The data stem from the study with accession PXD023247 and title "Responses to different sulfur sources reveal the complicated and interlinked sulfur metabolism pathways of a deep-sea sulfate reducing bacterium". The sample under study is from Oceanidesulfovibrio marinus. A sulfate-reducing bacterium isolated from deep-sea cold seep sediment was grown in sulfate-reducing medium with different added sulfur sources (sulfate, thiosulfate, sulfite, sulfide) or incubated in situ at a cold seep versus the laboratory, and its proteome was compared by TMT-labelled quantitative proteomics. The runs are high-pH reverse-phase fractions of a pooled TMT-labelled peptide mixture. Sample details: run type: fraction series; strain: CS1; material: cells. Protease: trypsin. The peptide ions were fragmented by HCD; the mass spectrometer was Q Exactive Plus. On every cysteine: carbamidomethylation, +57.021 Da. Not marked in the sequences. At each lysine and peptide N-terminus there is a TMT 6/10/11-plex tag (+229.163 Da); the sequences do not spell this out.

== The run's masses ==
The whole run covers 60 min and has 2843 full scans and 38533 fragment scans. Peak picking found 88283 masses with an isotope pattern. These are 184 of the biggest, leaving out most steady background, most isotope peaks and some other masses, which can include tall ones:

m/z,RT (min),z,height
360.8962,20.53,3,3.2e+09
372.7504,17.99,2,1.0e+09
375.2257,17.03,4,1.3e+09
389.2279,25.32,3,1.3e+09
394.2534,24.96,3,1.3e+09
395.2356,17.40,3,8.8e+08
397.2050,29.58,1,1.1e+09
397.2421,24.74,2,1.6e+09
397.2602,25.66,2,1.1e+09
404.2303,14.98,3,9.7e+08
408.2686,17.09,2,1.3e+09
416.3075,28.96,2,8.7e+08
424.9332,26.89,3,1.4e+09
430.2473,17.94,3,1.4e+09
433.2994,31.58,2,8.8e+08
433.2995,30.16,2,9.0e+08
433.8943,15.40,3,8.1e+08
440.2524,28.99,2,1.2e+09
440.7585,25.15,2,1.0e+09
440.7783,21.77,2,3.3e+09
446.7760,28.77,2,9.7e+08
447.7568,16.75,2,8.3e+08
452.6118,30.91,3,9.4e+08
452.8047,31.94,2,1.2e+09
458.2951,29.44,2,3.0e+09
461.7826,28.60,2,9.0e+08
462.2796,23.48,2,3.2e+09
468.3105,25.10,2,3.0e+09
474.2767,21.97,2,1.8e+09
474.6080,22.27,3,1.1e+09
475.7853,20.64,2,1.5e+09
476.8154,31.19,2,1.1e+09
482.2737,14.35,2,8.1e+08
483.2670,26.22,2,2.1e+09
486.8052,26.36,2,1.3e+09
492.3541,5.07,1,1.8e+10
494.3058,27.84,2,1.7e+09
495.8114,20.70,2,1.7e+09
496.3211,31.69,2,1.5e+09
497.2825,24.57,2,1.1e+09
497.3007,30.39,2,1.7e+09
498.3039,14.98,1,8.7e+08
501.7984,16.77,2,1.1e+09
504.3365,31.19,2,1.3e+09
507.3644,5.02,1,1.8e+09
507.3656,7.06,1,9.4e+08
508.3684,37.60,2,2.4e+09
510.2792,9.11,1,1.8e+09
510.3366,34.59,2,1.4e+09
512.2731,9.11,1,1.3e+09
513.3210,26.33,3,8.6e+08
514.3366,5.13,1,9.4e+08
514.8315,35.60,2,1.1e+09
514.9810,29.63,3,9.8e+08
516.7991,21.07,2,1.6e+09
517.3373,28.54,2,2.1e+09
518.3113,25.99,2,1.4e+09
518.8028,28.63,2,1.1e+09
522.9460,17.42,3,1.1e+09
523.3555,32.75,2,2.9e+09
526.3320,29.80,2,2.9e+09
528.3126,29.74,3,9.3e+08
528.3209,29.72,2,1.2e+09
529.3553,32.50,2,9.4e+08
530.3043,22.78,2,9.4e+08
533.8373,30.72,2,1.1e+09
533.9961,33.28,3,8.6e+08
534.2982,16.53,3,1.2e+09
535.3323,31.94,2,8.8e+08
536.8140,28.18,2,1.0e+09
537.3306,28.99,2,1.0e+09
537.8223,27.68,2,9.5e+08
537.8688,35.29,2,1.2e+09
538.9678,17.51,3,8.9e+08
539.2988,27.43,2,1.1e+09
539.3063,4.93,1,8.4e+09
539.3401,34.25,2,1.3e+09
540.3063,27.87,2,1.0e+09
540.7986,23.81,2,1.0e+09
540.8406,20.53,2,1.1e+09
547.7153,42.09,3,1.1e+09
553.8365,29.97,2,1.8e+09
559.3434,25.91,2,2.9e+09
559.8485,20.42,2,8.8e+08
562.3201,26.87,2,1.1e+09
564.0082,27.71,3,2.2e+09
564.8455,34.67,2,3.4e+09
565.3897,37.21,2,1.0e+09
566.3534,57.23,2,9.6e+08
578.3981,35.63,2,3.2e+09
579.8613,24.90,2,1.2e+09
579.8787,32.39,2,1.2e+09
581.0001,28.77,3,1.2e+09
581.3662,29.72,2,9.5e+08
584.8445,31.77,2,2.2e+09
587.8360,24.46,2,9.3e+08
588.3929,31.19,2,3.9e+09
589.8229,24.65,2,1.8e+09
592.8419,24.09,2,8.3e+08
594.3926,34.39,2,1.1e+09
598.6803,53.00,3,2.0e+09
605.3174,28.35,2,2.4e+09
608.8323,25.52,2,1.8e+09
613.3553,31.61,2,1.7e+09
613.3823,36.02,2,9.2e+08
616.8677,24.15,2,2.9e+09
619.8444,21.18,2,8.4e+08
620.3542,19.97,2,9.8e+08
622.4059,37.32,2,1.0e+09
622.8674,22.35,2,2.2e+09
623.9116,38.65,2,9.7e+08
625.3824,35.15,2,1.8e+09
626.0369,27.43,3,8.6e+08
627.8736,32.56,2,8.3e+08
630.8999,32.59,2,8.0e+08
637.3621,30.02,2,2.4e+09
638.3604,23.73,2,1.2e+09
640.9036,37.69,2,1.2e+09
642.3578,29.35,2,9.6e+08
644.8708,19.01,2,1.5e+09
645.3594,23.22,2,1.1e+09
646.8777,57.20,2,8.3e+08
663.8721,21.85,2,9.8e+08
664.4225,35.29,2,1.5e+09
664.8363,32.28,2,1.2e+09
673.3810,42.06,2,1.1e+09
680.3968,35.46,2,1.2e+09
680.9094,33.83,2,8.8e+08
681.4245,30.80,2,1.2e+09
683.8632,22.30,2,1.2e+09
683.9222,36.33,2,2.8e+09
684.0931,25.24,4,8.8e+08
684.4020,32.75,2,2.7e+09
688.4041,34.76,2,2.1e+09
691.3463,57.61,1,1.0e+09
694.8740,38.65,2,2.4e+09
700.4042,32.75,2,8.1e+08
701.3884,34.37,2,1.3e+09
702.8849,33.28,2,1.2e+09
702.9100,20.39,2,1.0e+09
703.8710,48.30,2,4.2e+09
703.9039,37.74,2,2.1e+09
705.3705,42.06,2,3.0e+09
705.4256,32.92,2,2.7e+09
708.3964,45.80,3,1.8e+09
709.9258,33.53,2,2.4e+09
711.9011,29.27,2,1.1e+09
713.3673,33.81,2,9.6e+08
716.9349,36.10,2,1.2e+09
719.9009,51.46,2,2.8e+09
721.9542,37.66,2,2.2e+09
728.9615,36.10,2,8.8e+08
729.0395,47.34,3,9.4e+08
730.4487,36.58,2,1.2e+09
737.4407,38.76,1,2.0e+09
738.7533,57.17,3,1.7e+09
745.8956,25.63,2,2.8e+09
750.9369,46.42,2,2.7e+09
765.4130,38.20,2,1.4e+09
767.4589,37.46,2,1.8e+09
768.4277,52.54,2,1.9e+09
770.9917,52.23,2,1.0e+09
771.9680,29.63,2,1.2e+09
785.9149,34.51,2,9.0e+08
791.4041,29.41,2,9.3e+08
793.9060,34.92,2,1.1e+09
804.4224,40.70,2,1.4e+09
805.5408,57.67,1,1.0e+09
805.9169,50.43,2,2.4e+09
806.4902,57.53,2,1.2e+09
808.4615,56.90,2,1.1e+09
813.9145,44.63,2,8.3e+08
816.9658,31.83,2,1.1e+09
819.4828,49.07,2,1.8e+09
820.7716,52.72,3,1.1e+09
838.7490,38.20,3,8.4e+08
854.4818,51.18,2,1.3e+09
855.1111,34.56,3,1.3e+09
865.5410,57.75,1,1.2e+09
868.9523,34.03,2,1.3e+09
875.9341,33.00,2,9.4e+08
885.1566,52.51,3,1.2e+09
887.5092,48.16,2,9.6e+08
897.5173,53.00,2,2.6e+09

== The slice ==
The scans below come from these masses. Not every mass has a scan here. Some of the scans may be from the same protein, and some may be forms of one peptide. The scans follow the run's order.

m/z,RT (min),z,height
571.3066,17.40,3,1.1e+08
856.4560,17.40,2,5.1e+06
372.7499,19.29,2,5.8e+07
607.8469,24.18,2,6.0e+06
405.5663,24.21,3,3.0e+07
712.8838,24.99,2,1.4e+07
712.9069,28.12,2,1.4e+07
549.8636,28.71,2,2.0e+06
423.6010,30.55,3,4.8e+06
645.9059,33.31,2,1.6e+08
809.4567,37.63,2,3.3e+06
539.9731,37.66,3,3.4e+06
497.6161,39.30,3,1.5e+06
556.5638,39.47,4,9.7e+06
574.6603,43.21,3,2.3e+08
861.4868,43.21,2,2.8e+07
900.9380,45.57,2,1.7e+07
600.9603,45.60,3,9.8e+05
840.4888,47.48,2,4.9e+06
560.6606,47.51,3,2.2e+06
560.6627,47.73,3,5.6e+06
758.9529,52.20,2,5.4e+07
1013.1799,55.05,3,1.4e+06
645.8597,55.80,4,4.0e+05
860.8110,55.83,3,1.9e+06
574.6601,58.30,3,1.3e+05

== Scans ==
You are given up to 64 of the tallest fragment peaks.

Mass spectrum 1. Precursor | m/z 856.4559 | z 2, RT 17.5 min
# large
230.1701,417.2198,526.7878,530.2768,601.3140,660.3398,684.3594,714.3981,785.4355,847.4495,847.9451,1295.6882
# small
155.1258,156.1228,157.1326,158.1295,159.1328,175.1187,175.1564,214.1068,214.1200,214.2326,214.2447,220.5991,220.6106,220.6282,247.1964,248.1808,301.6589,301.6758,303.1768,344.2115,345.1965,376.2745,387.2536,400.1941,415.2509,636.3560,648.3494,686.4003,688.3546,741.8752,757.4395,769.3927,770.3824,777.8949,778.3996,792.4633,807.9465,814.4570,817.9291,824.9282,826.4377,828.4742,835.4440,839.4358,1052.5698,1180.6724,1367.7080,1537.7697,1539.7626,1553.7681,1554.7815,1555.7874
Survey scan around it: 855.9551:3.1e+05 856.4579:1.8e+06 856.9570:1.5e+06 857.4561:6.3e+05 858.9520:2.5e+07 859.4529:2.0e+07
Assigned peaks: 417.2198 = y3, 684.3594 = y9 2+, 847.9451 = parent-NH3 2+, 660.3398 = b4, 526.7878 = y6 2+, 847.4495 = parent-H2O 2+, 230.1701 = cleaved tag, 1295.6882 = b7, 1052.5698 = y6, 175.1187 = y1, 345.1965 = b1, 648.3494 = b7 2+, 1367.7080 = y9, 769.3927 = b9 2+, 303.1768 = y2, 400.1941 = y3-NH3, 636.3560 = int. DKY
Interpretation: DSLDKYDNQR [firm]
From: ABC transporter substrate-binding protein (E8L03_00690, A0ABX6NAA4)

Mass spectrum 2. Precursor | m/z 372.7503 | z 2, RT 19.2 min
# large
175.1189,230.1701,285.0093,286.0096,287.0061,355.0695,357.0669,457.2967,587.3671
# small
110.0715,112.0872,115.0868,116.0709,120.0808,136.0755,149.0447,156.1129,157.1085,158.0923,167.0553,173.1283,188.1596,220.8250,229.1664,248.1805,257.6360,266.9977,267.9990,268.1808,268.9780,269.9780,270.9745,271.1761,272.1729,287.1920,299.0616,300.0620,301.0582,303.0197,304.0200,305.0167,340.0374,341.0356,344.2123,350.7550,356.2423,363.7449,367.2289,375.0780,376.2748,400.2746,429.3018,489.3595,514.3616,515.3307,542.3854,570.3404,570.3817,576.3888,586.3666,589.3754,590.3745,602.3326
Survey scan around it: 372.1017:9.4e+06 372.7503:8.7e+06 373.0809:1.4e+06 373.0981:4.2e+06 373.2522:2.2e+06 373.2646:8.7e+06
Assigned peaks: -
Interpretation: no reliable match

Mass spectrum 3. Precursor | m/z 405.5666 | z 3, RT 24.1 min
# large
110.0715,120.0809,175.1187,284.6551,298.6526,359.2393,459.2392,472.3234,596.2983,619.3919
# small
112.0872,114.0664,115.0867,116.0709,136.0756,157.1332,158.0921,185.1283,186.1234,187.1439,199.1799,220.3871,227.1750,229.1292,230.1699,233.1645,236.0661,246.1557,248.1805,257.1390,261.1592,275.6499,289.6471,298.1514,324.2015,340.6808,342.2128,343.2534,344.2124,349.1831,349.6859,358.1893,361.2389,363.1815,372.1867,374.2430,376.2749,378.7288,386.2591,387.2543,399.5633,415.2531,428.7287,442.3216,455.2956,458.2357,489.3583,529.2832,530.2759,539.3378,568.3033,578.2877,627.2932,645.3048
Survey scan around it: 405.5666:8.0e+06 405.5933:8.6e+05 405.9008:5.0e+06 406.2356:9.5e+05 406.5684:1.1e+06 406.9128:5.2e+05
Assigned peaks: 110.0715 = H immonium, 459.2392 = b3, 120.0809 = F immonium, 472.3234 = y4, 298.6526 = b4 2+, 359.2393 = y3, 619.3919 = y5, 175.1187 = y1, 596.2983 = b4, 229.1292 = y2-NH3, 372.1867 = b5 2+, 230.1699 = cleaved tag, 289.6471 = b4-H2O 2+, 246.1557 = y2, 578.2877 = b4-H2O, 158.0921 = y1-NH3, 233.1645 = int. FL-CO, 342.2128 = y3-NH3, 261.1592 = int. FL, 344.2124 = b2, 568.3033 = a4, 199.1799 = int. LL-CO, 227.1750 = int. LL, 428.7287 = b6 2+, 378.7288 = y6 2+, 185.1283 = int. LA, 363.1815 = b5-H2O 2+, 112.0872 = R-NH3 immonium, 455.2956 = y4-NH3, 157.1332 = int. LA-CO, 374.2430 = int. FLL, 399.5633 = parent-H2O 3+
Interpretation: GGDHFLLAR [firm]
From: Uncharacterized protein (E8L03_20025, A0ABX6NN58)

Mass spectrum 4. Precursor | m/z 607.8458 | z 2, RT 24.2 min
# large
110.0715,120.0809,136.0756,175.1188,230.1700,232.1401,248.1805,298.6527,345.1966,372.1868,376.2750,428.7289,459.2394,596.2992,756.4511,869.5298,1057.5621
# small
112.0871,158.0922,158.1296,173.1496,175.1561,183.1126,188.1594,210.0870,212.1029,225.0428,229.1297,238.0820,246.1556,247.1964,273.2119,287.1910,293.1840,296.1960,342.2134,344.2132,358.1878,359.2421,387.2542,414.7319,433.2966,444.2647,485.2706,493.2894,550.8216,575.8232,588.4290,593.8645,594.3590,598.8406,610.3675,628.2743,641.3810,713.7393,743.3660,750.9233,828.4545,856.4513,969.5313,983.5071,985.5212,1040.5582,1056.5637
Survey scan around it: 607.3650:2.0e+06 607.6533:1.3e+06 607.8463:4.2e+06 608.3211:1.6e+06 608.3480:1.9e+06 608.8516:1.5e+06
The same neutral mass as scan 3, at another charge and at about the same time. Shared peaks include scan 3's b3, b4, b4 2+, b5 2+, b6 2+, y1, y2 and y3.
Assigned peaks: 459.2394 = b3, 175.1188 = y1, 230.1700 = cleaved tag, 756.4511 = y6, 372.1868 = b5 2+, 428.7289 = b6 2+, 298.6527 = b4 2+, 110.0715 = H immonium, 120.0809 = F immonium, 596.2992 = b4, 598.8406 = parent-H2O 2+, 485.2706 = b7 2+, 856.4513 = b6, 743.3660 = b5, 158.0922 = y1-NH3, 969.5313 = b7, 342.2134 = y3-NH3, 229.1297 = y2-NH3, 246.1556 = y2, 112.0871 = R-NH3 immonium, 344.2132 = b2, 828.4545 = a6, 287.1910 = b1, 359.2421 = y3
Interpretation: GGDHFLLAR [firm]
From: Uncharacterized protein (E8L03_20025, A0ABX6NN58)

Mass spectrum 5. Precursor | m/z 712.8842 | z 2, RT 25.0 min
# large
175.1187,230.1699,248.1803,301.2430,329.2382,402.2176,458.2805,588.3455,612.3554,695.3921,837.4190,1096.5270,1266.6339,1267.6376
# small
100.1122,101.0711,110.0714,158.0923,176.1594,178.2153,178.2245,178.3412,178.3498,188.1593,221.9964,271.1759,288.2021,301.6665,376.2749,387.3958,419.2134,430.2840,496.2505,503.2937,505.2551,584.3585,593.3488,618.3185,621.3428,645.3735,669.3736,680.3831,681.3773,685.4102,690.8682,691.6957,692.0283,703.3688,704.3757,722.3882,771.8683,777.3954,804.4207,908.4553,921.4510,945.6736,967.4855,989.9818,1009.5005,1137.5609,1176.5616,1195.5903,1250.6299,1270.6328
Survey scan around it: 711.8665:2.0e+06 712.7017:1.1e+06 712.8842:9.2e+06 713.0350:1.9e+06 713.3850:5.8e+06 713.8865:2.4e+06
Assigned peaks: 588.3455 = y5, 175.1187 = y1, 837.4190 = b5, 230.1699 = cleaved tag, 329.2382 = b1, 458.2805 = b2, 301.2430 = a1, 1096.5270 = y9, 1137.5609 = b8, 967.4855 = y8, 908.4553 = b6, 271.1759 = y2-NH3, 1009.5005 = b7, 621.3428 = b3, 158.0923 = y1-NH3, 804.4207 = y7, 703.3688 = y6, 288.2021 = y2, 101.0711 = Q immonium, 722.3882 = b4, 593.3488 = a3, 430.2840 = a2
Interpretation: VEYTDATQLR [firm]
From: ABC transporter substrate-binding protein (E8L03_00690, A0ABX6NAA4)

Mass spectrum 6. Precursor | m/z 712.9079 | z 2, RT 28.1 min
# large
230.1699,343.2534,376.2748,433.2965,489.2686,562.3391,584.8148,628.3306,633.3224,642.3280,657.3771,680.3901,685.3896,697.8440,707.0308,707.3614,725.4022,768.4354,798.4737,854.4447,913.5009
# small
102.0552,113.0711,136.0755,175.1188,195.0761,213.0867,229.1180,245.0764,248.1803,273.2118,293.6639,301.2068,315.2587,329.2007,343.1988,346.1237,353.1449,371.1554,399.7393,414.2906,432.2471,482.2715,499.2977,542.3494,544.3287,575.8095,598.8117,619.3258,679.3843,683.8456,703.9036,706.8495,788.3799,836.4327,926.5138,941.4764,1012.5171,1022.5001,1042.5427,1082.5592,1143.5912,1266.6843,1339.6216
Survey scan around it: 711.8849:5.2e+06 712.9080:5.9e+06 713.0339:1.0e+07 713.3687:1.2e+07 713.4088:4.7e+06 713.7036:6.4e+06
Assigned peaks: 768.4354 = y7, 657.3771 = b5, 230.1699 = cleaved tag, 343.2534 = b1, 175.1188 = y1, 414.2906 = b2, 482.2715 = y4-NH3, 315.2587 = a1, 1082.5592 = y11, 703.9036 = parent-H2O 2+, 499.2977 = y4, 926.5138 = b8, 542.3494 = b4
Interpretation: LAGADPTAPLNR [firm]
From: Exodeoxyribonuclease 7 large subunit (xseA, A0A6P1ZFF6)

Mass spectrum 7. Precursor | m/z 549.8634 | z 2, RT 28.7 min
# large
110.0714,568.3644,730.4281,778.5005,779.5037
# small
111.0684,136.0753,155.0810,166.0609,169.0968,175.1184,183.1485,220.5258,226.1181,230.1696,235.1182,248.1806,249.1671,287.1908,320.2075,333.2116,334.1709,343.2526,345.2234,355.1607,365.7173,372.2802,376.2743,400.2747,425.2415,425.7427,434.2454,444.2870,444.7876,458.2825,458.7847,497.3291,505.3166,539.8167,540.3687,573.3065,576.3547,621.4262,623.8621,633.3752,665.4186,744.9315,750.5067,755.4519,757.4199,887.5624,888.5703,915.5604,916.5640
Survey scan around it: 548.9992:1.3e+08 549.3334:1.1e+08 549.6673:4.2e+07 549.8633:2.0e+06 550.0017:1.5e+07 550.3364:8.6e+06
Assigned peaks: -
Interpretation: unidentified
Seems to contain ions of: GLPAPLHPGAEK (3+, m/z 549.00): 376.2743 = y1, 400.2747 = b2, 497.3291 = b3, 505.3166 = y2, 568.3644 = b4, 576.3547 = y3, 633.3752 = y4, 665.4186 = b5, 730.4281 = y5, 778.5005 = b6, 915.5604 = b7

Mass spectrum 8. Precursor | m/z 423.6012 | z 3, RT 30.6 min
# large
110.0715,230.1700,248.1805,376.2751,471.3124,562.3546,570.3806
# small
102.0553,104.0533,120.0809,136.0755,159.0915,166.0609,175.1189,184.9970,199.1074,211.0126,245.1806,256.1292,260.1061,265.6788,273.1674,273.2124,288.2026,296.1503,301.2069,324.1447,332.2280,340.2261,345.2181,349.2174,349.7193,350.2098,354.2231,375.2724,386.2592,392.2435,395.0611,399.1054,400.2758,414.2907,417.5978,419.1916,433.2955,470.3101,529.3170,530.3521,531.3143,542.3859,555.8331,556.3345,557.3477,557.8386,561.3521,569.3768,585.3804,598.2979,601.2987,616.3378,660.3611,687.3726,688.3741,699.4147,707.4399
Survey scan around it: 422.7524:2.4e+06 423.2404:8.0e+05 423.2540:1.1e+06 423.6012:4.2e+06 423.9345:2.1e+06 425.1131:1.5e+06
Assigned peaks: 110.0715 = H immonium, 562.3546 = y2, 570.3806 = b4, 376.2751 = y1, 471.3124 = b3, 230.1700 = cleaved tag, 350.2098 = y3 2+, 542.3859 = a4, 159.0915 = W immonium, 354.2231 = b5 2+, 414.2907 = b2, 301.2069 = b1, 707.4399 = b5, 324.1447 = int. HW, 273.1674 = y2-NH3 2+, 699.4147 = y3, 296.1503 = int. HW-CO, 417.5978 = parent-H2O 3+, 273.2124 = a1, 345.2181 = b5-H2O 2+
Interpretation: ALGVHWK [firm]
From: ABC transporter substrate-binding protein (E8L03_00690, A0ABX6NAA4)

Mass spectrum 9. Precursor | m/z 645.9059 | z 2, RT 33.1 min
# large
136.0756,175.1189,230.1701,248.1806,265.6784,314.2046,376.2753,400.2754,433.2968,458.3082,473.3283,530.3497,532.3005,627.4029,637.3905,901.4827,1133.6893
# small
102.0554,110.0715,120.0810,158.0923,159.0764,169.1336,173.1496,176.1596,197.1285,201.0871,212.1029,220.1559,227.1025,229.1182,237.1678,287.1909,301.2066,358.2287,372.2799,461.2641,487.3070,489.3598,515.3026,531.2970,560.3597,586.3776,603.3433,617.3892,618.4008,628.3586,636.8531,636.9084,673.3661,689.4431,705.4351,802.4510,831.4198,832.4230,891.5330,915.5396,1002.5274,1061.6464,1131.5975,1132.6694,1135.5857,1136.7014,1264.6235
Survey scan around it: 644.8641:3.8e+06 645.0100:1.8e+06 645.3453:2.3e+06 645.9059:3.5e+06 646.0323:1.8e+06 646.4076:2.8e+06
Assigned peaks: 230.1701 = cleaved tag, 376.2753 = y1, 637.3905 = parent-NH3 2+, 400.2754 = b2, 705.4351 = y4, 489.3598 = y2, 487.3070 = b3, 802.4510 = b6, 586.3776 = b4, 891.5330 = y6, 372.2799 = a2, 102.0554 = E immonium, 287.1909 = b1, 915.5396 = b7, 618.4008 = y3
Interpretation: GLSVSEIK [firm]
From: P-II family nitrogen regulator (DQK91_05085, A0A6P1ZKB1)

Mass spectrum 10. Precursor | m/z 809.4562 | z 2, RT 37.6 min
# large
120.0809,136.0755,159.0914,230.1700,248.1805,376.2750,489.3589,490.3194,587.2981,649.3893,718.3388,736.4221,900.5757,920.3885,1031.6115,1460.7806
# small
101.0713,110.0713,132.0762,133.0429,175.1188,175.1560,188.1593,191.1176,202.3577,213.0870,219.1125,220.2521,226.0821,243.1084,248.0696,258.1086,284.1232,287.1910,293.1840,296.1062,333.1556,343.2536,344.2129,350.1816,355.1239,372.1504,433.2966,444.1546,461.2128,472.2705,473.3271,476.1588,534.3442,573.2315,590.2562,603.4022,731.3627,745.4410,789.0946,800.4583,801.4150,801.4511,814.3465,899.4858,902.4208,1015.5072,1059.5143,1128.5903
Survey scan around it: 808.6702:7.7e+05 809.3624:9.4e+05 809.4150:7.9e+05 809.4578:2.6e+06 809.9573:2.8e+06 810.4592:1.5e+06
Assigned peaks: 376.2750 = y1, 587.2981 = b4, 230.1700 = cleaved tag, 900.5757 = y7, 490.3194 = y3, 1031.6115 = y8, 718.3388 = b5, 603.4022 = y4, 433.2966 = y2, 472.2705 = b3, 1128.5903 = b9, 1015.5072 = b8, 287.1910 = b1, 344.2129 = b2, 101.0713 = Q immonium, 902.4208 = b7
Interpretation: GGQDMPSILGGK [firm]
From: Probable membrane transporter protein (DQK91_19330, A0A6P1ZB08)

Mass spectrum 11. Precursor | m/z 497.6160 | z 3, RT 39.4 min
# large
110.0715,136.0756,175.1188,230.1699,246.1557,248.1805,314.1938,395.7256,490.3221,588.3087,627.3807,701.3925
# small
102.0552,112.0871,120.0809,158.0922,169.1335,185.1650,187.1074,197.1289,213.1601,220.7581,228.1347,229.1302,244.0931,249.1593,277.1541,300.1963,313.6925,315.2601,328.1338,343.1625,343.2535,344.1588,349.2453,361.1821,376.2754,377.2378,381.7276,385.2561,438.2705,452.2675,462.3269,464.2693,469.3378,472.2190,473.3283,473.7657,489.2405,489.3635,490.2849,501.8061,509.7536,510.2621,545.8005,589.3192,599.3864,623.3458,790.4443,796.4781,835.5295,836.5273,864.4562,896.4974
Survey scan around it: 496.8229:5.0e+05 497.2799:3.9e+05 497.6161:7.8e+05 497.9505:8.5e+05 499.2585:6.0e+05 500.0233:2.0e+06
Assigned peaks: 136.0756 = Y immonium, 246.1557 = y2, 110.0715 = H immonium, 314.1938 = b3 2+, 490.3221 = b2, 627.3807 = b3, 588.3087 = y5, 395.7256 = b4 2+, 701.3925 = y6, 230.1699 = cleaved tag, 175.1188 = y1, 377.2378 = b1, 489.2405 = y4, 120.0809 = F immonium, 864.4562 = y7, 452.2675 = b5 2+, 249.1593 = int. YL-CO, 599.3864 = a3, 158.0922 = y1-NH3, 462.3269 = a2, 361.1821 = y3, 790.4443 = b4, 277.1541 = int. YL, 185.1650 = int. LV-CO, 623.3458 = b8 2+, 472.2190 = y4-NH3, 229.1302 = y2-NH3, 244.0931 = int. QD, 349.2453 = a1, 213.1601 = int. LV, 228.1347 = int. VQ, 344.1588 = y3-NH3, 112.0871 = R-NH3 immonium, 343.1625 = int. VQD, 501.8061 = b6 2+
Interpretation: FLHYLVQDAR [firm]
From: Rubrerythrin (DQK91_21470, A0A6P1ZEA9)

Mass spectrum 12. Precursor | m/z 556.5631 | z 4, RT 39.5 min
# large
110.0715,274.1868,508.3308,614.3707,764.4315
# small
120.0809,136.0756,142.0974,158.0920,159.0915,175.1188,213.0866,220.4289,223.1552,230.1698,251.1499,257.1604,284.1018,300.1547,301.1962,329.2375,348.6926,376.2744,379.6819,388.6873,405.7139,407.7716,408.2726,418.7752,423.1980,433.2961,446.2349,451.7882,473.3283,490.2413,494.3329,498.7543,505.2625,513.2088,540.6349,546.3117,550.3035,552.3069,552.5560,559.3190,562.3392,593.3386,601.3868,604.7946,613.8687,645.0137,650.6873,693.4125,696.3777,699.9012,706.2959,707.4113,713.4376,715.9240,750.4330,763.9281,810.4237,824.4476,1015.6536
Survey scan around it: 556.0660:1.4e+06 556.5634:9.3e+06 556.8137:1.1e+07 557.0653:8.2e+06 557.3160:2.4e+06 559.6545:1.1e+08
Assigned peaks: 274.1868 = y2, 614.3707 = b7 2+, 110.0715 = H immonium, 764.4315 = b9 2+, 508.3308 = b5 2+, 559.3190 = y5, 408.2726 = b3 2+, 446.2349 = y4, 650.6873 = b13 3+, 159.0915 = W immonium, 175.1188 = y1, 707.4113 = b8 2+, 348.6926 = y6 2+, 552.5560 = parent-NH3 4+ M+1, 451.7882 = b4 2+, 696.3777 = y6, 230.1698 = cleaved tag, 423.1980 = int. HLGD, 552.3069 = parent-NH3 4+, 490.2413 = y8-NH3 2+, 213.0866 = int. PD, 498.7543 = y8 2+, 810.4237 = y7, 513.2088 = int. PDWN, 257.1604 = y2-NH3, 1015.6536 = b5, 251.1499 = int. HL, 158.0920 = y1-NH3, 604.7946 = y10 2+, 405.7139 = y7 2+, 593.3386 = b11 3+, 824.4476 = b10-NH3 2+, 223.1552 = int. HL-CO
Interpretation: LKDSIPDWNHLGDVR [firm]
From: L-aspartate oxidase (nadB, A0ABX6NBU5)

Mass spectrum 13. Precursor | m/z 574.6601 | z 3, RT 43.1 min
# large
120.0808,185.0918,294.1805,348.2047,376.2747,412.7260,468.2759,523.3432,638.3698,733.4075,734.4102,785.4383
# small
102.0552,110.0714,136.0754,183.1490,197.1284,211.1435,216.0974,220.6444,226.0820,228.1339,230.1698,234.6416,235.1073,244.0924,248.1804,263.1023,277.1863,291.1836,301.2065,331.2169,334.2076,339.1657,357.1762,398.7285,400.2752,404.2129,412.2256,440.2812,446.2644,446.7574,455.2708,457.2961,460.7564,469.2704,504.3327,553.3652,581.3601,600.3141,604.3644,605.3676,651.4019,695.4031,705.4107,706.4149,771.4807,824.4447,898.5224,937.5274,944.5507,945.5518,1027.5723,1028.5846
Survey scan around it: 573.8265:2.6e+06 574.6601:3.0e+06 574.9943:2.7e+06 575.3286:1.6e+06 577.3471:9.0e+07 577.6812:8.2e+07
Assigned peaks: 412.7260 = b5 2+, 348.2047 = b4 2+, 523.3432 = y2, 785.4383 = y4, 468.2759 = b2, 638.3698 = y3, 376.2747 = y1, 120.0808 = F immonium, 581.3601 = b3, 824.4447 = b5, 469.2704 = b6 2+, 230.1698 = cleaved tag, 244.0924 = int. NE, 110.0714 = H immonium, 102.0552 = E immonium, 357.1762 = int. INE, 291.1836 = b3 2+, 234.6416 = b2 2+, 898.5224 = y5, 226.0820 = int. NE-H2O, 404.2129 = b5-NH3 2+, 331.2169 = b1, 263.1023 = int. FD, 695.4031 = b4, 235.1073 = int. FD-CO, 1027.5723 = y6, 216.0974 = int. NE-CO, 440.2812 = a2, 553.3652 = a3, 600.3141 = b8 2+, 228.1339 = int. IN, 937.5274 = b6, 460.7564 = b6-NH3 2+, 339.1657 = int. INE-H2O
Interpretation: THINEIFDFK [firm]
From: ABC transporter substrate-binding protein (E8L03_00690, A0ABX6NAA4)

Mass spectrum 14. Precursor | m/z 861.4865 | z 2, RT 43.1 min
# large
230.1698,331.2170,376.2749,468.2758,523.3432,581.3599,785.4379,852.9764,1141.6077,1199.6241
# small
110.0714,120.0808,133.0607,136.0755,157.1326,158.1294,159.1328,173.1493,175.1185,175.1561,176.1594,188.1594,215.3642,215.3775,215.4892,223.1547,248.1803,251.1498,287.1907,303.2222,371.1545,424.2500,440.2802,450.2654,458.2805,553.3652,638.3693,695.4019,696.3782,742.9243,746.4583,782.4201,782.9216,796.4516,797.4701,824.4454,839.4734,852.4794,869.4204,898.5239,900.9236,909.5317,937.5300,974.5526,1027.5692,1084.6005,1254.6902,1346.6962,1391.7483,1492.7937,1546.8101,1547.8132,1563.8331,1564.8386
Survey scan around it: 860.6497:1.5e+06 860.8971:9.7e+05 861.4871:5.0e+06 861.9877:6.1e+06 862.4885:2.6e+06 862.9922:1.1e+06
The same neutral mass as scan 13, at another charge and at about the same time. Shared peaks include scan 13's b5, b6, y1, y2, y3, y4, y5 and y6.
Assigned peaks: 523.3432 = y2, 230.1698 = cleaved tag, 468.2758 = b2, 1199.6241 = b8, 376.2749 = y1, 331.2170 = b1, 581.3599 = b3, 852.9764 = parent-NH3 2+, 1141.6077 = y7, 785.4379 = y4, 824.4454 = b5, 852.4794 = parent-H2O 2+, 638.3693 = y3, 937.5300 = b6, 898.5239 = y5, 696.3782 = y9 2+, 1254.6902 = y8, 110.0714 = H immonium, 695.4019 = b4, 553.3652 = a3, 1391.7483 = y9, 303.2222 = a1, 440.2802 = a2, 1027.5692 = y6, 1084.6005 = b7, 120.0808 = F immonium, 251.1498 = int. HI, 450.2654 = b2-H2O, 223.1547 = int. HI-CO, 796.4516 = a5, 1346.6962 = b9, 909.5317 = a6
Interpretation: THINEIFDFK [firm]
From: ABC transporter substrate-binding protein (E8L03_00690, A0ABX6NAA4)

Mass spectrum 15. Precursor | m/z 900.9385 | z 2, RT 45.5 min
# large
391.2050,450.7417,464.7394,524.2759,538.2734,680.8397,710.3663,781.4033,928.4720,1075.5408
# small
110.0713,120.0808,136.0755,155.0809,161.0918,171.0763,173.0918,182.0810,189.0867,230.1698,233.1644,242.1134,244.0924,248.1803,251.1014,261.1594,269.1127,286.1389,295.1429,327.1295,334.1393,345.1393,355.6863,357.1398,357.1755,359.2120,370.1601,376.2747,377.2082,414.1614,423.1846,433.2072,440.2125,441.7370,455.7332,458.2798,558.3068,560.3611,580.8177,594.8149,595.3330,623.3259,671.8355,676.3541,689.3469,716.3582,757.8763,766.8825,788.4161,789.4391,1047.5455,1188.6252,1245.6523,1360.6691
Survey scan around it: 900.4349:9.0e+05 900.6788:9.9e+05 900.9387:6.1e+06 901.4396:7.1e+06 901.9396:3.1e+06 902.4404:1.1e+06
Assigned peaks: 680.8397 = b10 2+, 538.2734 = b7 2+, 928.4720 = b6, 781.4033 = b5, 710.3663 = b4, 1075.5408 = b7, 594.8149 = b8 2+, 269.1127 = y2, 189.0867 = int. TS, 716.3582 = b11 2+, 757.8763 = b12-H2O 2+, 623.3259 = b9 2+, 182.0810 = y1, 120.0808 = F immonium, 458.2798 = b2, 1188.6252 = b8, 230.1698 = cleaved tag, 359.2120 = b1, 433.2072 = int. FLGD, 136.0755 = Y immonium, 286.1389 = int. LGD, 1360.6691 = b10, 345.1393 = int. GDAT, 370.1601 = y3, 171.0763 = int. TS-H2O, 1047.5455 = a7, 261.1594 = int. FL, 334.1393 = int. DAF, 244.0924 = int. GDA, 161.0918 = int. TS-CO, 233.1644 = int. FL-CO, 671.8355 = b10-H2O 2+, 357.1755 = int. LGDA, 766.8825 = b12 2+, 173.0918 = int. AT, 295.1429 = int. FF, 423.1846 = y4-H2O, 251.1014 = y2-H2O, 110.0713 = H immonium, 1245.6523 = b9, 155.0809 = int. AT-H2O
Interpretation: EVHDAFFLGDATSY [firm]
From: Response regulator (DQK91_12700, A0A6P1ZI66)

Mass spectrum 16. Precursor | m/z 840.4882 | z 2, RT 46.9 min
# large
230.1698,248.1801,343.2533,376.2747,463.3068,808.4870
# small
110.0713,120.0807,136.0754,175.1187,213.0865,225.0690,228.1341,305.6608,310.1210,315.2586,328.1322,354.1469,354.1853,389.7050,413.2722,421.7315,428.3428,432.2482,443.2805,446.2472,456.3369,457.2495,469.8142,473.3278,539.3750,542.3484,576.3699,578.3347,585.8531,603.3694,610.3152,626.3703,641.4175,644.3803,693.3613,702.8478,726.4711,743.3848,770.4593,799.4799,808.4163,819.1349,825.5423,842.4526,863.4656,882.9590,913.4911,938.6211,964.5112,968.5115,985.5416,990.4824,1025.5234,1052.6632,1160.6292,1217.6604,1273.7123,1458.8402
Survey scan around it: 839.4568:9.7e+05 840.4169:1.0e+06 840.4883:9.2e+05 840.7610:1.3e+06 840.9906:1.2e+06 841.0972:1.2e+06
Assigned peaks: 808.4870 = parent-CH4SO 2+, 230.1698 = cleaved tag, 376.2747 = y1, 343.2533 = b1, 463.3068 = y2, 315.2586 = a1, 456.3369 = b2, 578.3347 = y3, 603.3694 = b3, 964.5112 = y7, 539.3750 = b3-CH4SO, 1273.7123 = y10-CH4SO, 1160.6292 = y9-CH4SO, 863.4656 = y6, 428.3428 = a2, 1217.6604 = b9, 693.3613 = y4
Interpretation: IIM[+15.9949]ITGLDDSK [firm]
From: Response regulator (DQK91_12700, A0A6P1ZI66)

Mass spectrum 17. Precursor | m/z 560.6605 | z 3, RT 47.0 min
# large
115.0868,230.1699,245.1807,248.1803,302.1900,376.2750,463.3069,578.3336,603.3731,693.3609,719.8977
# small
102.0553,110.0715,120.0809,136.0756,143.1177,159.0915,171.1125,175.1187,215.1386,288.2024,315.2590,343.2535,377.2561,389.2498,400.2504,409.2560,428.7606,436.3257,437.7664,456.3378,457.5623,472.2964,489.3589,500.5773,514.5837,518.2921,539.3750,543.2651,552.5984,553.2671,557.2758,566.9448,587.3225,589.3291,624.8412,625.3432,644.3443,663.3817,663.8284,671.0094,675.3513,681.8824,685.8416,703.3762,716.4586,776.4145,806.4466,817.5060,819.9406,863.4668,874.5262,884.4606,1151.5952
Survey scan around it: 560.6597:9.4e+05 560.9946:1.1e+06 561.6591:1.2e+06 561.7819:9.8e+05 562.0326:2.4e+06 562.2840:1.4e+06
Same neutral mass as scan 16, in a different charge state and at about the same time. The peaks in common include scan 16's b1, b2, b3, y1, y2, y3, y4 and y6.
Assigned peaks: 376.2750 = y1, 463.3069 = y2, 693.3609 = y4, 603.3731 = b3, 230.1699 = cleaved tag, 578.3336 = y3, 456.3378 = b2, 874.5262 = b6, 863.4668 = y6, 343.2535 = b1, 716.4586 = b4, 539.3750 = b3-CH4SO, 675.3513 = y4-H2O, 817.5060 = b5, 315.2590 = a1, 806.4466 = y5
Interpretation: IIM[+15.9949]ITGLDDSK [firm]
From: Response regulator (DQK91_12700, A0A6P1ZI66)

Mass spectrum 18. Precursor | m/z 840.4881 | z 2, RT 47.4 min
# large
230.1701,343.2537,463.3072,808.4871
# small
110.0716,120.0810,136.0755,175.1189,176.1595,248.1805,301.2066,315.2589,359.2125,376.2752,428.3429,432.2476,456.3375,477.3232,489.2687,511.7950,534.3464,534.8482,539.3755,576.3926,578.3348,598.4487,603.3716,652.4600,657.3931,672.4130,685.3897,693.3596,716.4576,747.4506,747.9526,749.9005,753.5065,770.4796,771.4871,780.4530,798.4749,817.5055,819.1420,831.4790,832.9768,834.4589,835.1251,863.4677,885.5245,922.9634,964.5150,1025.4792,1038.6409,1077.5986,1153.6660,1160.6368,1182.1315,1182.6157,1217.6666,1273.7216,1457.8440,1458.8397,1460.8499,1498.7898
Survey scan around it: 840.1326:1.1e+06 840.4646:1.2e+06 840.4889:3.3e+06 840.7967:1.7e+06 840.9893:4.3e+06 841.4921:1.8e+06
The same precursor as scan 16. The peaks in common include that scan's b3, b9, y1, y2, y3, y4, y6 and y7.
Assigned peaks: 808.4871 = parent-CH4SO 2+, 230.1701 = cleaved tag, 463.3072 = y2, 343.2537 = b1, 456.3375 = b2, 315.2589 = a1, 376.2752 = y1, 578.3348 = y3, 964.5150 = y7, 428.3429 = a2, 863.4677 = y6, 1273.7216 = y10-CH4SO, 1160.6368 = y9-CH4SO, 603.3716 = b3, 539.3755 = b3-CH4SO, 1153.6660 = b9-CH4SO, 1077.5986 = y8, 716.4576 = b4, 693.3596 = y4, 652.4600 = b4-CH4SO, 1217.6666 = b9, 831.4790 = parent-H2O 2+, 753.5065 = b5-CH4SO, 1038.6409 = b8-CH4SO, 817.5055 = b5
Interpretation: IIM[+15.9949]ITGLDDSK [firm]
From: Response regulator (DQK91_12700, A0A6P1ZI66)

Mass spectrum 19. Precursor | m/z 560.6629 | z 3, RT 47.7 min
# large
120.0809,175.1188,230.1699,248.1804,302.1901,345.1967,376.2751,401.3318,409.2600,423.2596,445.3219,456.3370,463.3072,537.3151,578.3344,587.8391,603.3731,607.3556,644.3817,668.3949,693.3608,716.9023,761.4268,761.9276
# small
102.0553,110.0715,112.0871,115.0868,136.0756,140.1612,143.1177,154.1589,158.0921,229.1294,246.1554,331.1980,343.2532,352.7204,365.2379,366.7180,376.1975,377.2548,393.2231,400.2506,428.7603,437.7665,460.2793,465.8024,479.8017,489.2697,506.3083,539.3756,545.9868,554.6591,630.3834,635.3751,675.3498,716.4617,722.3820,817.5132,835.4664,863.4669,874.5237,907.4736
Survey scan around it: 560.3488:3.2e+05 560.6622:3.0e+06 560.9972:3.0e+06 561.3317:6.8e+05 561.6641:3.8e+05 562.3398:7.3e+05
The same neutral mass as scan 16, at another charge. Recurring here: scan 16's b1, b2, b3, y1, y2, y3, y4 and y6.
Assigned peaks: 376.2751 = y1, 463.3072 = y2, 603.3731 = b3, 693.3608 = y4, 230.1699 = cleaved tag, 578.3344 = y3, 456.3370 = b2, 874.5237 = b6, 863.4669 = y6, 554.6591 = parent-H2O 3+, 343.2532 = b1, 716.4617 = b4, 539.3756 = b3-CH4SO, 675.3498 = y4-H2O
Interpretation: IIM[+15.9949]ITGLDDSK [firm]
From: Response regulator (DQK91_12700, A0A6P1ZI66)

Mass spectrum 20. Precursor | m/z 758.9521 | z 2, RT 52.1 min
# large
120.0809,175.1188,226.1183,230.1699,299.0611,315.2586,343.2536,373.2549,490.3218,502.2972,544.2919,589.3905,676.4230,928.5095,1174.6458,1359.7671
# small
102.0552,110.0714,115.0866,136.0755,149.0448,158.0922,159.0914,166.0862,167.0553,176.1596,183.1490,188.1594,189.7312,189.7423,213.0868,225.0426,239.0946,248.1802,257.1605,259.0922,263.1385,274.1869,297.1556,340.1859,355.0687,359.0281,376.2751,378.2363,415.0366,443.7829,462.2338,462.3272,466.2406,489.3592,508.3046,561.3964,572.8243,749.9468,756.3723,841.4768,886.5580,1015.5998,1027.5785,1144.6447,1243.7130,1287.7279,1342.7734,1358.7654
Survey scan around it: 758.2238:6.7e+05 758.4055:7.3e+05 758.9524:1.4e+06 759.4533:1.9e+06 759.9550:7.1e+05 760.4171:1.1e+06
Assigned peaks: 230.1699 = cleaved tag, 343.2536 = b1, 175.1188 = y1, 315.2586 = a1, 1174.6458 = y10, 490.3218 = b2, 676.4230 = b4, 589.3905 = b3, 928.5095 = y8, 120.0809 = F immonium, 373.2549 = y3, 502.2972 = y4, 1027.5785 = y9, 841.4768 = y7, 1144.6447 = b8, 257.1605 = y2-NH3, 1015.5998 = b7, 886.5580 = b6, 340.1859 = int. PIE, 1243.7130 = b9, 259.0922 = int. EE, 102.0552 = E immonium, 749.9468 = parent-H2O 2+, 158.0922 = y1-NH3, 1342.7734 = b10, 561.3964 = a3, 462.3272 = a2, 274.1869 = y2
Interpretation: IFVSPIEEVVR [firm]
From: P-II family nitrogen regulator (DQK91_05085, A0A6P1ZKB1)

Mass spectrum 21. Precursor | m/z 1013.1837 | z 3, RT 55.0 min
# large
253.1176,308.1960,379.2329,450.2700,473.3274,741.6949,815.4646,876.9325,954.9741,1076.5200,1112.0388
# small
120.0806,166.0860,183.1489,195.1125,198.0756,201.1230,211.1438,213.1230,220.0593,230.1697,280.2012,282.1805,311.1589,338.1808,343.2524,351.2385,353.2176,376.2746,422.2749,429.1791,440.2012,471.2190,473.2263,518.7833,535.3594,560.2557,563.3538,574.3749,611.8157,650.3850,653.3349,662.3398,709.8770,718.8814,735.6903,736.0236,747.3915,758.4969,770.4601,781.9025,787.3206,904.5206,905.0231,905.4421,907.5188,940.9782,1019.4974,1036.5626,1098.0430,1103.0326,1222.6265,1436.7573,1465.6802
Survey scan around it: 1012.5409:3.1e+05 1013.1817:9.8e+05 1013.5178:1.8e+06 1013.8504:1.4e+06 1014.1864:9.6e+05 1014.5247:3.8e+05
Assigned peaks: 1112.0388 = b20 2+, 379.2329 = int. APPL, 450.2700 = int. PPLAA, 308.1960 = int. PPL, 815.4646 = y8, 1076.5200 = b19 2+, 253.1176 = y2, 954.9741 = b17 2+, 876.9325 = b15 2+, 1019.4974 = b18 2+, 905.4421 = b16 2+, 1103.0326 = b20-H2O 2+, 653.3349 = b10-H2O 2+, 201.1230 = int. LS, 166.0860 = y1, 611.8157 = b9 2+, 563.3538 = int. PPLAAL, 662.3398 = b10 2+, 709.8770 = b11-H2O 2+, 718.8814 = b11 2+, 230.1697 = cleaved tag, 120.0806 = F immonium, 1436.7573 = b11, 1036.5626 = b7, 770.4601 = b5, 907.5188 = b6, 183.1489 = int. PL-CO, 353.2176 = int. PLAA, 282.1805 = int. PLA, 211.1438 = int. PL, 747.3915 = b12 2+, 195.1125 = int. PP, 781.9025 = b13-H2O 2+, 343.2524 = b1, 1222.6265 = b9, 518.7833 = b7 2+
Interpretation: LAENLHEGETIGSGDGVENAPPLAALSF [firm]
From: Uncharacterized protein (E8L03_20025, A0ABX6NN58)

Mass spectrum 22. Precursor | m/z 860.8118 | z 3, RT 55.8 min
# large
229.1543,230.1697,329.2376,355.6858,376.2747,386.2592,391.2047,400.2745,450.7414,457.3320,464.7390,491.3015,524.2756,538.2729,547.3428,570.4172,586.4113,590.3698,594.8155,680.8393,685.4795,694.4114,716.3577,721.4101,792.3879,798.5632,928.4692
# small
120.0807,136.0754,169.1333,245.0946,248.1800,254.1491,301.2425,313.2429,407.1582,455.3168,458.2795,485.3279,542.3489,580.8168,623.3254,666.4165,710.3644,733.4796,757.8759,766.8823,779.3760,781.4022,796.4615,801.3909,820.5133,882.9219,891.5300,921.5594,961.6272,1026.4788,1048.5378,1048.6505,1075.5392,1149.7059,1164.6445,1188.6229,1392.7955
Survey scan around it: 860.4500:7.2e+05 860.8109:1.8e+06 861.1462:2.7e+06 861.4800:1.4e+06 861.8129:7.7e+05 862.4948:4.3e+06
Against scan 15, the neutral mass is about 779.55 Da heavier. Recurring here: scan 15's b7, b7 2+, b8, b8 2+, b9 2+, b10 2+, b11 2+ and b12 2+. Shifted by that mass: scan 15's y1 to 961.6272 (y6 here), y2 to 1048.6505 (y7 here), y3 to 1149.7059 (y8 here).
Assigned peaks: 464.7390 = b6 2+, 680.8393 = b10 2+, 538.2729 = b7 2+, 230.1697 = cleaved tag, 391.2047 = b5 2+, 685.4795 = y4, 716.3577 = b11 2+, 586.4113 = y3, 229.1543 = y2, 594.8155 = b8 2+, 798.5632 = y5, 570.4172 = int. IVK, 457.3320 = int. VK, 355.6858 = b4 2+, 928.4692 = b6, 757.8759 = b12-H2O 2+, 120.0807 = F immonium, 733.4796 = int. YIVK, 801.3909 = b13-H2O 2+, 710.3644 = b4, 1048.6505 = y7, 781.4022 = b5, 1075.5392 = b7, 623.3254 = b9 2+, 961.6272 = y6, 455.3168 = int. KP, 136.0754 = Y immonium, 766.8823 = b12 2+, 882.9219 = b14-H2O 2+, 1188.6229 = b8, 1149.7059 = y8, 458.2795 = b2, 1392.7955 = y11
Interpretation: EVHDAFFLGDATSYIVKPL [good]
From: Response regulator (DQK91_12700, A0A6P1ZI66)

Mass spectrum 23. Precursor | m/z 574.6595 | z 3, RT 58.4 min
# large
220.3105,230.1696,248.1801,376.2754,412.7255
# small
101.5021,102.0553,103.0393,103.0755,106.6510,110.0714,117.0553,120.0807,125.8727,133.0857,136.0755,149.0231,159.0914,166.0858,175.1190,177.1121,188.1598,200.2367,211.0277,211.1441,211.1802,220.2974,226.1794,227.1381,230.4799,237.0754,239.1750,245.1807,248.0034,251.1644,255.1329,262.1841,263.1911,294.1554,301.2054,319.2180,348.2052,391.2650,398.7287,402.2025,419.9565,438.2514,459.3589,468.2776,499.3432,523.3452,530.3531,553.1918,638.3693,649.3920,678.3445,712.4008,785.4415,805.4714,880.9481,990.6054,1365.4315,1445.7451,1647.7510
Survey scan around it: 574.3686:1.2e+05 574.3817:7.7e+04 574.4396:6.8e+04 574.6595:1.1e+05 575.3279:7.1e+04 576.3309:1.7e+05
The same neutral mass as scan 14, at another charge, but 15 min later. The peaks in common include that scan's b2, y1, y2, y3 and y4.
Assigned peaks: 230.1696 = cleaved tag, 376.2754 = y1, 412.7255 = b5 2+, 120.0807 = F immonium, 110.0714 = H immonium, 638.3693 = y3, 348.2052 = b4 2+, 785.4415 = y4, 523.3452 = y2, 468.2776 = b2, 102.0553 = E immonium
Interpretation: THINEIFDFK [firm]
From: ABC transporter substrate-binding protein (E8L03_00690, A0ABX6NAA4)

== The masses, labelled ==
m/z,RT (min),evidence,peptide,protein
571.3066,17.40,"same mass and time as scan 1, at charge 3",DSLDKYDNQR,ABC transporter substrate-binding protein (A0ABX6NAA4)
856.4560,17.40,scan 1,DSLDKYDNQR,ABC transporter substrate-binding protein (A0ABX6NAA4)
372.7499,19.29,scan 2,unknown,-
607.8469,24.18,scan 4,GGDHFLLAR,Uncharacterized protein (A0ABX6NN58)
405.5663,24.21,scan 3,GGDHFLLAR,Uncharacterized protein (A0ABX6NN58)
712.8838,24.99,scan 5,VEYTDATQLR,ABC transporter substrate-binding protein (A0ABX6NAA4)
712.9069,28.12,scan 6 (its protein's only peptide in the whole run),LAGADPTAPLNR,xseA (rests on one peptide)
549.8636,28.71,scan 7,unknown,-
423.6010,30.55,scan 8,ALGVHWK,ABC transporter substrate-binding protein (A0ABX6NAA4)
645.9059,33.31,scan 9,GLSVSEIK,P-II family nitrogen regulator (A0A6P1ZKB1)
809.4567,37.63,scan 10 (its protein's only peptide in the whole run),GGQDMPSILGGK,Probable membrane transporter protein (A0A6P1ZB08) (rests on one peptide)
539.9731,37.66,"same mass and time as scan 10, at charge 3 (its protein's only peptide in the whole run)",GGQDMPSILGGK,Probable membrane transporter protein (A0A6P1ZB08) (rests on one peptide)
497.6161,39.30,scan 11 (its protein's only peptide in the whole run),FLHYLVQDAR,Rubrerythrin (A0A6P1ZEA9) (rests on one peptide)
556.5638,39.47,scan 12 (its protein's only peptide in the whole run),LKDSIPDWNHLGDVR,nadB (rests on one peptide)
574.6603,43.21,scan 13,THINEIFDFK,ABC transporter substrate-binding protein (A0ABX6NAA4)
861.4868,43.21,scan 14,THINEIFDFK,ABC transporter substrate-binding protein (A0ABX6NAA4)
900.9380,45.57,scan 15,EVHDAFFLGDATSY,Response regulator (A0A6P1ZI66)
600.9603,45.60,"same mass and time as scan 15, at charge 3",EVHDAFFLGDATSY,Response regulator (A0A6P1ZI66)
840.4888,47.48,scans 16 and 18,IIM[+15.9949]ITGLDDSK,Response regulator (A0A6P1ZI66)
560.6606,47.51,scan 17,IIM[+15.9949]ITGLDDSK,Response regulator (A0A6P1ZI66)
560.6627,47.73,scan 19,IIM[+15.9949]ITGLDDSK,Response regulator (A0A6P1ZI66)
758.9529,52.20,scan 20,IFVSPIEEVVR,P-II family nitrogen regulator (A0A6P1ZKB1)
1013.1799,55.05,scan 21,LAENLHEGETIGSGDGVENAPPLAALSF,Uncharacterized protein (A0ABX6NN58)
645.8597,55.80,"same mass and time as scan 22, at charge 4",EVHDAFFLGDATSYIVKPL,Response regulator (A0A6P1ZI66)
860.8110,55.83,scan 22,EVHDAFFLGDATSYIVKPL,Response regulator (A0A6P1ZI66)
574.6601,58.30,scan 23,THINEIFDFK,ABC transporter substrate-binding protein (A0ABX6NAA4)

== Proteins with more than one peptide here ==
- Scans 1, 5, 8, 13, 14 and 23: 4 peptides of ABC transporter substrate-binding protein (E8L03_00690, A0ABX6NAA4). These scans cover residues 63-72, 78-84 and 108-127 of its 204 residues.
- Scans 3, 4 and 21: 2 peptides of Uncharacterized protein (E8L03_20025, A0ABX6NN58). These scans cover residues 82-90 and 207-234 of its 474 residues.
- Scans 9 and 20: 2 peptides of P-II family nitrogen regulator (DQK91_05085, A0A6P1ZKB1). These scans cover residues 27-34 and 91-101 of its 112 residues.
- Scans 15, 16, 17, 18, 19 and 22: 3 peptides of Response regulator (DQK91_12700, A0A6P1ZI66). These scans cover residues 87-116 of its 136 residues.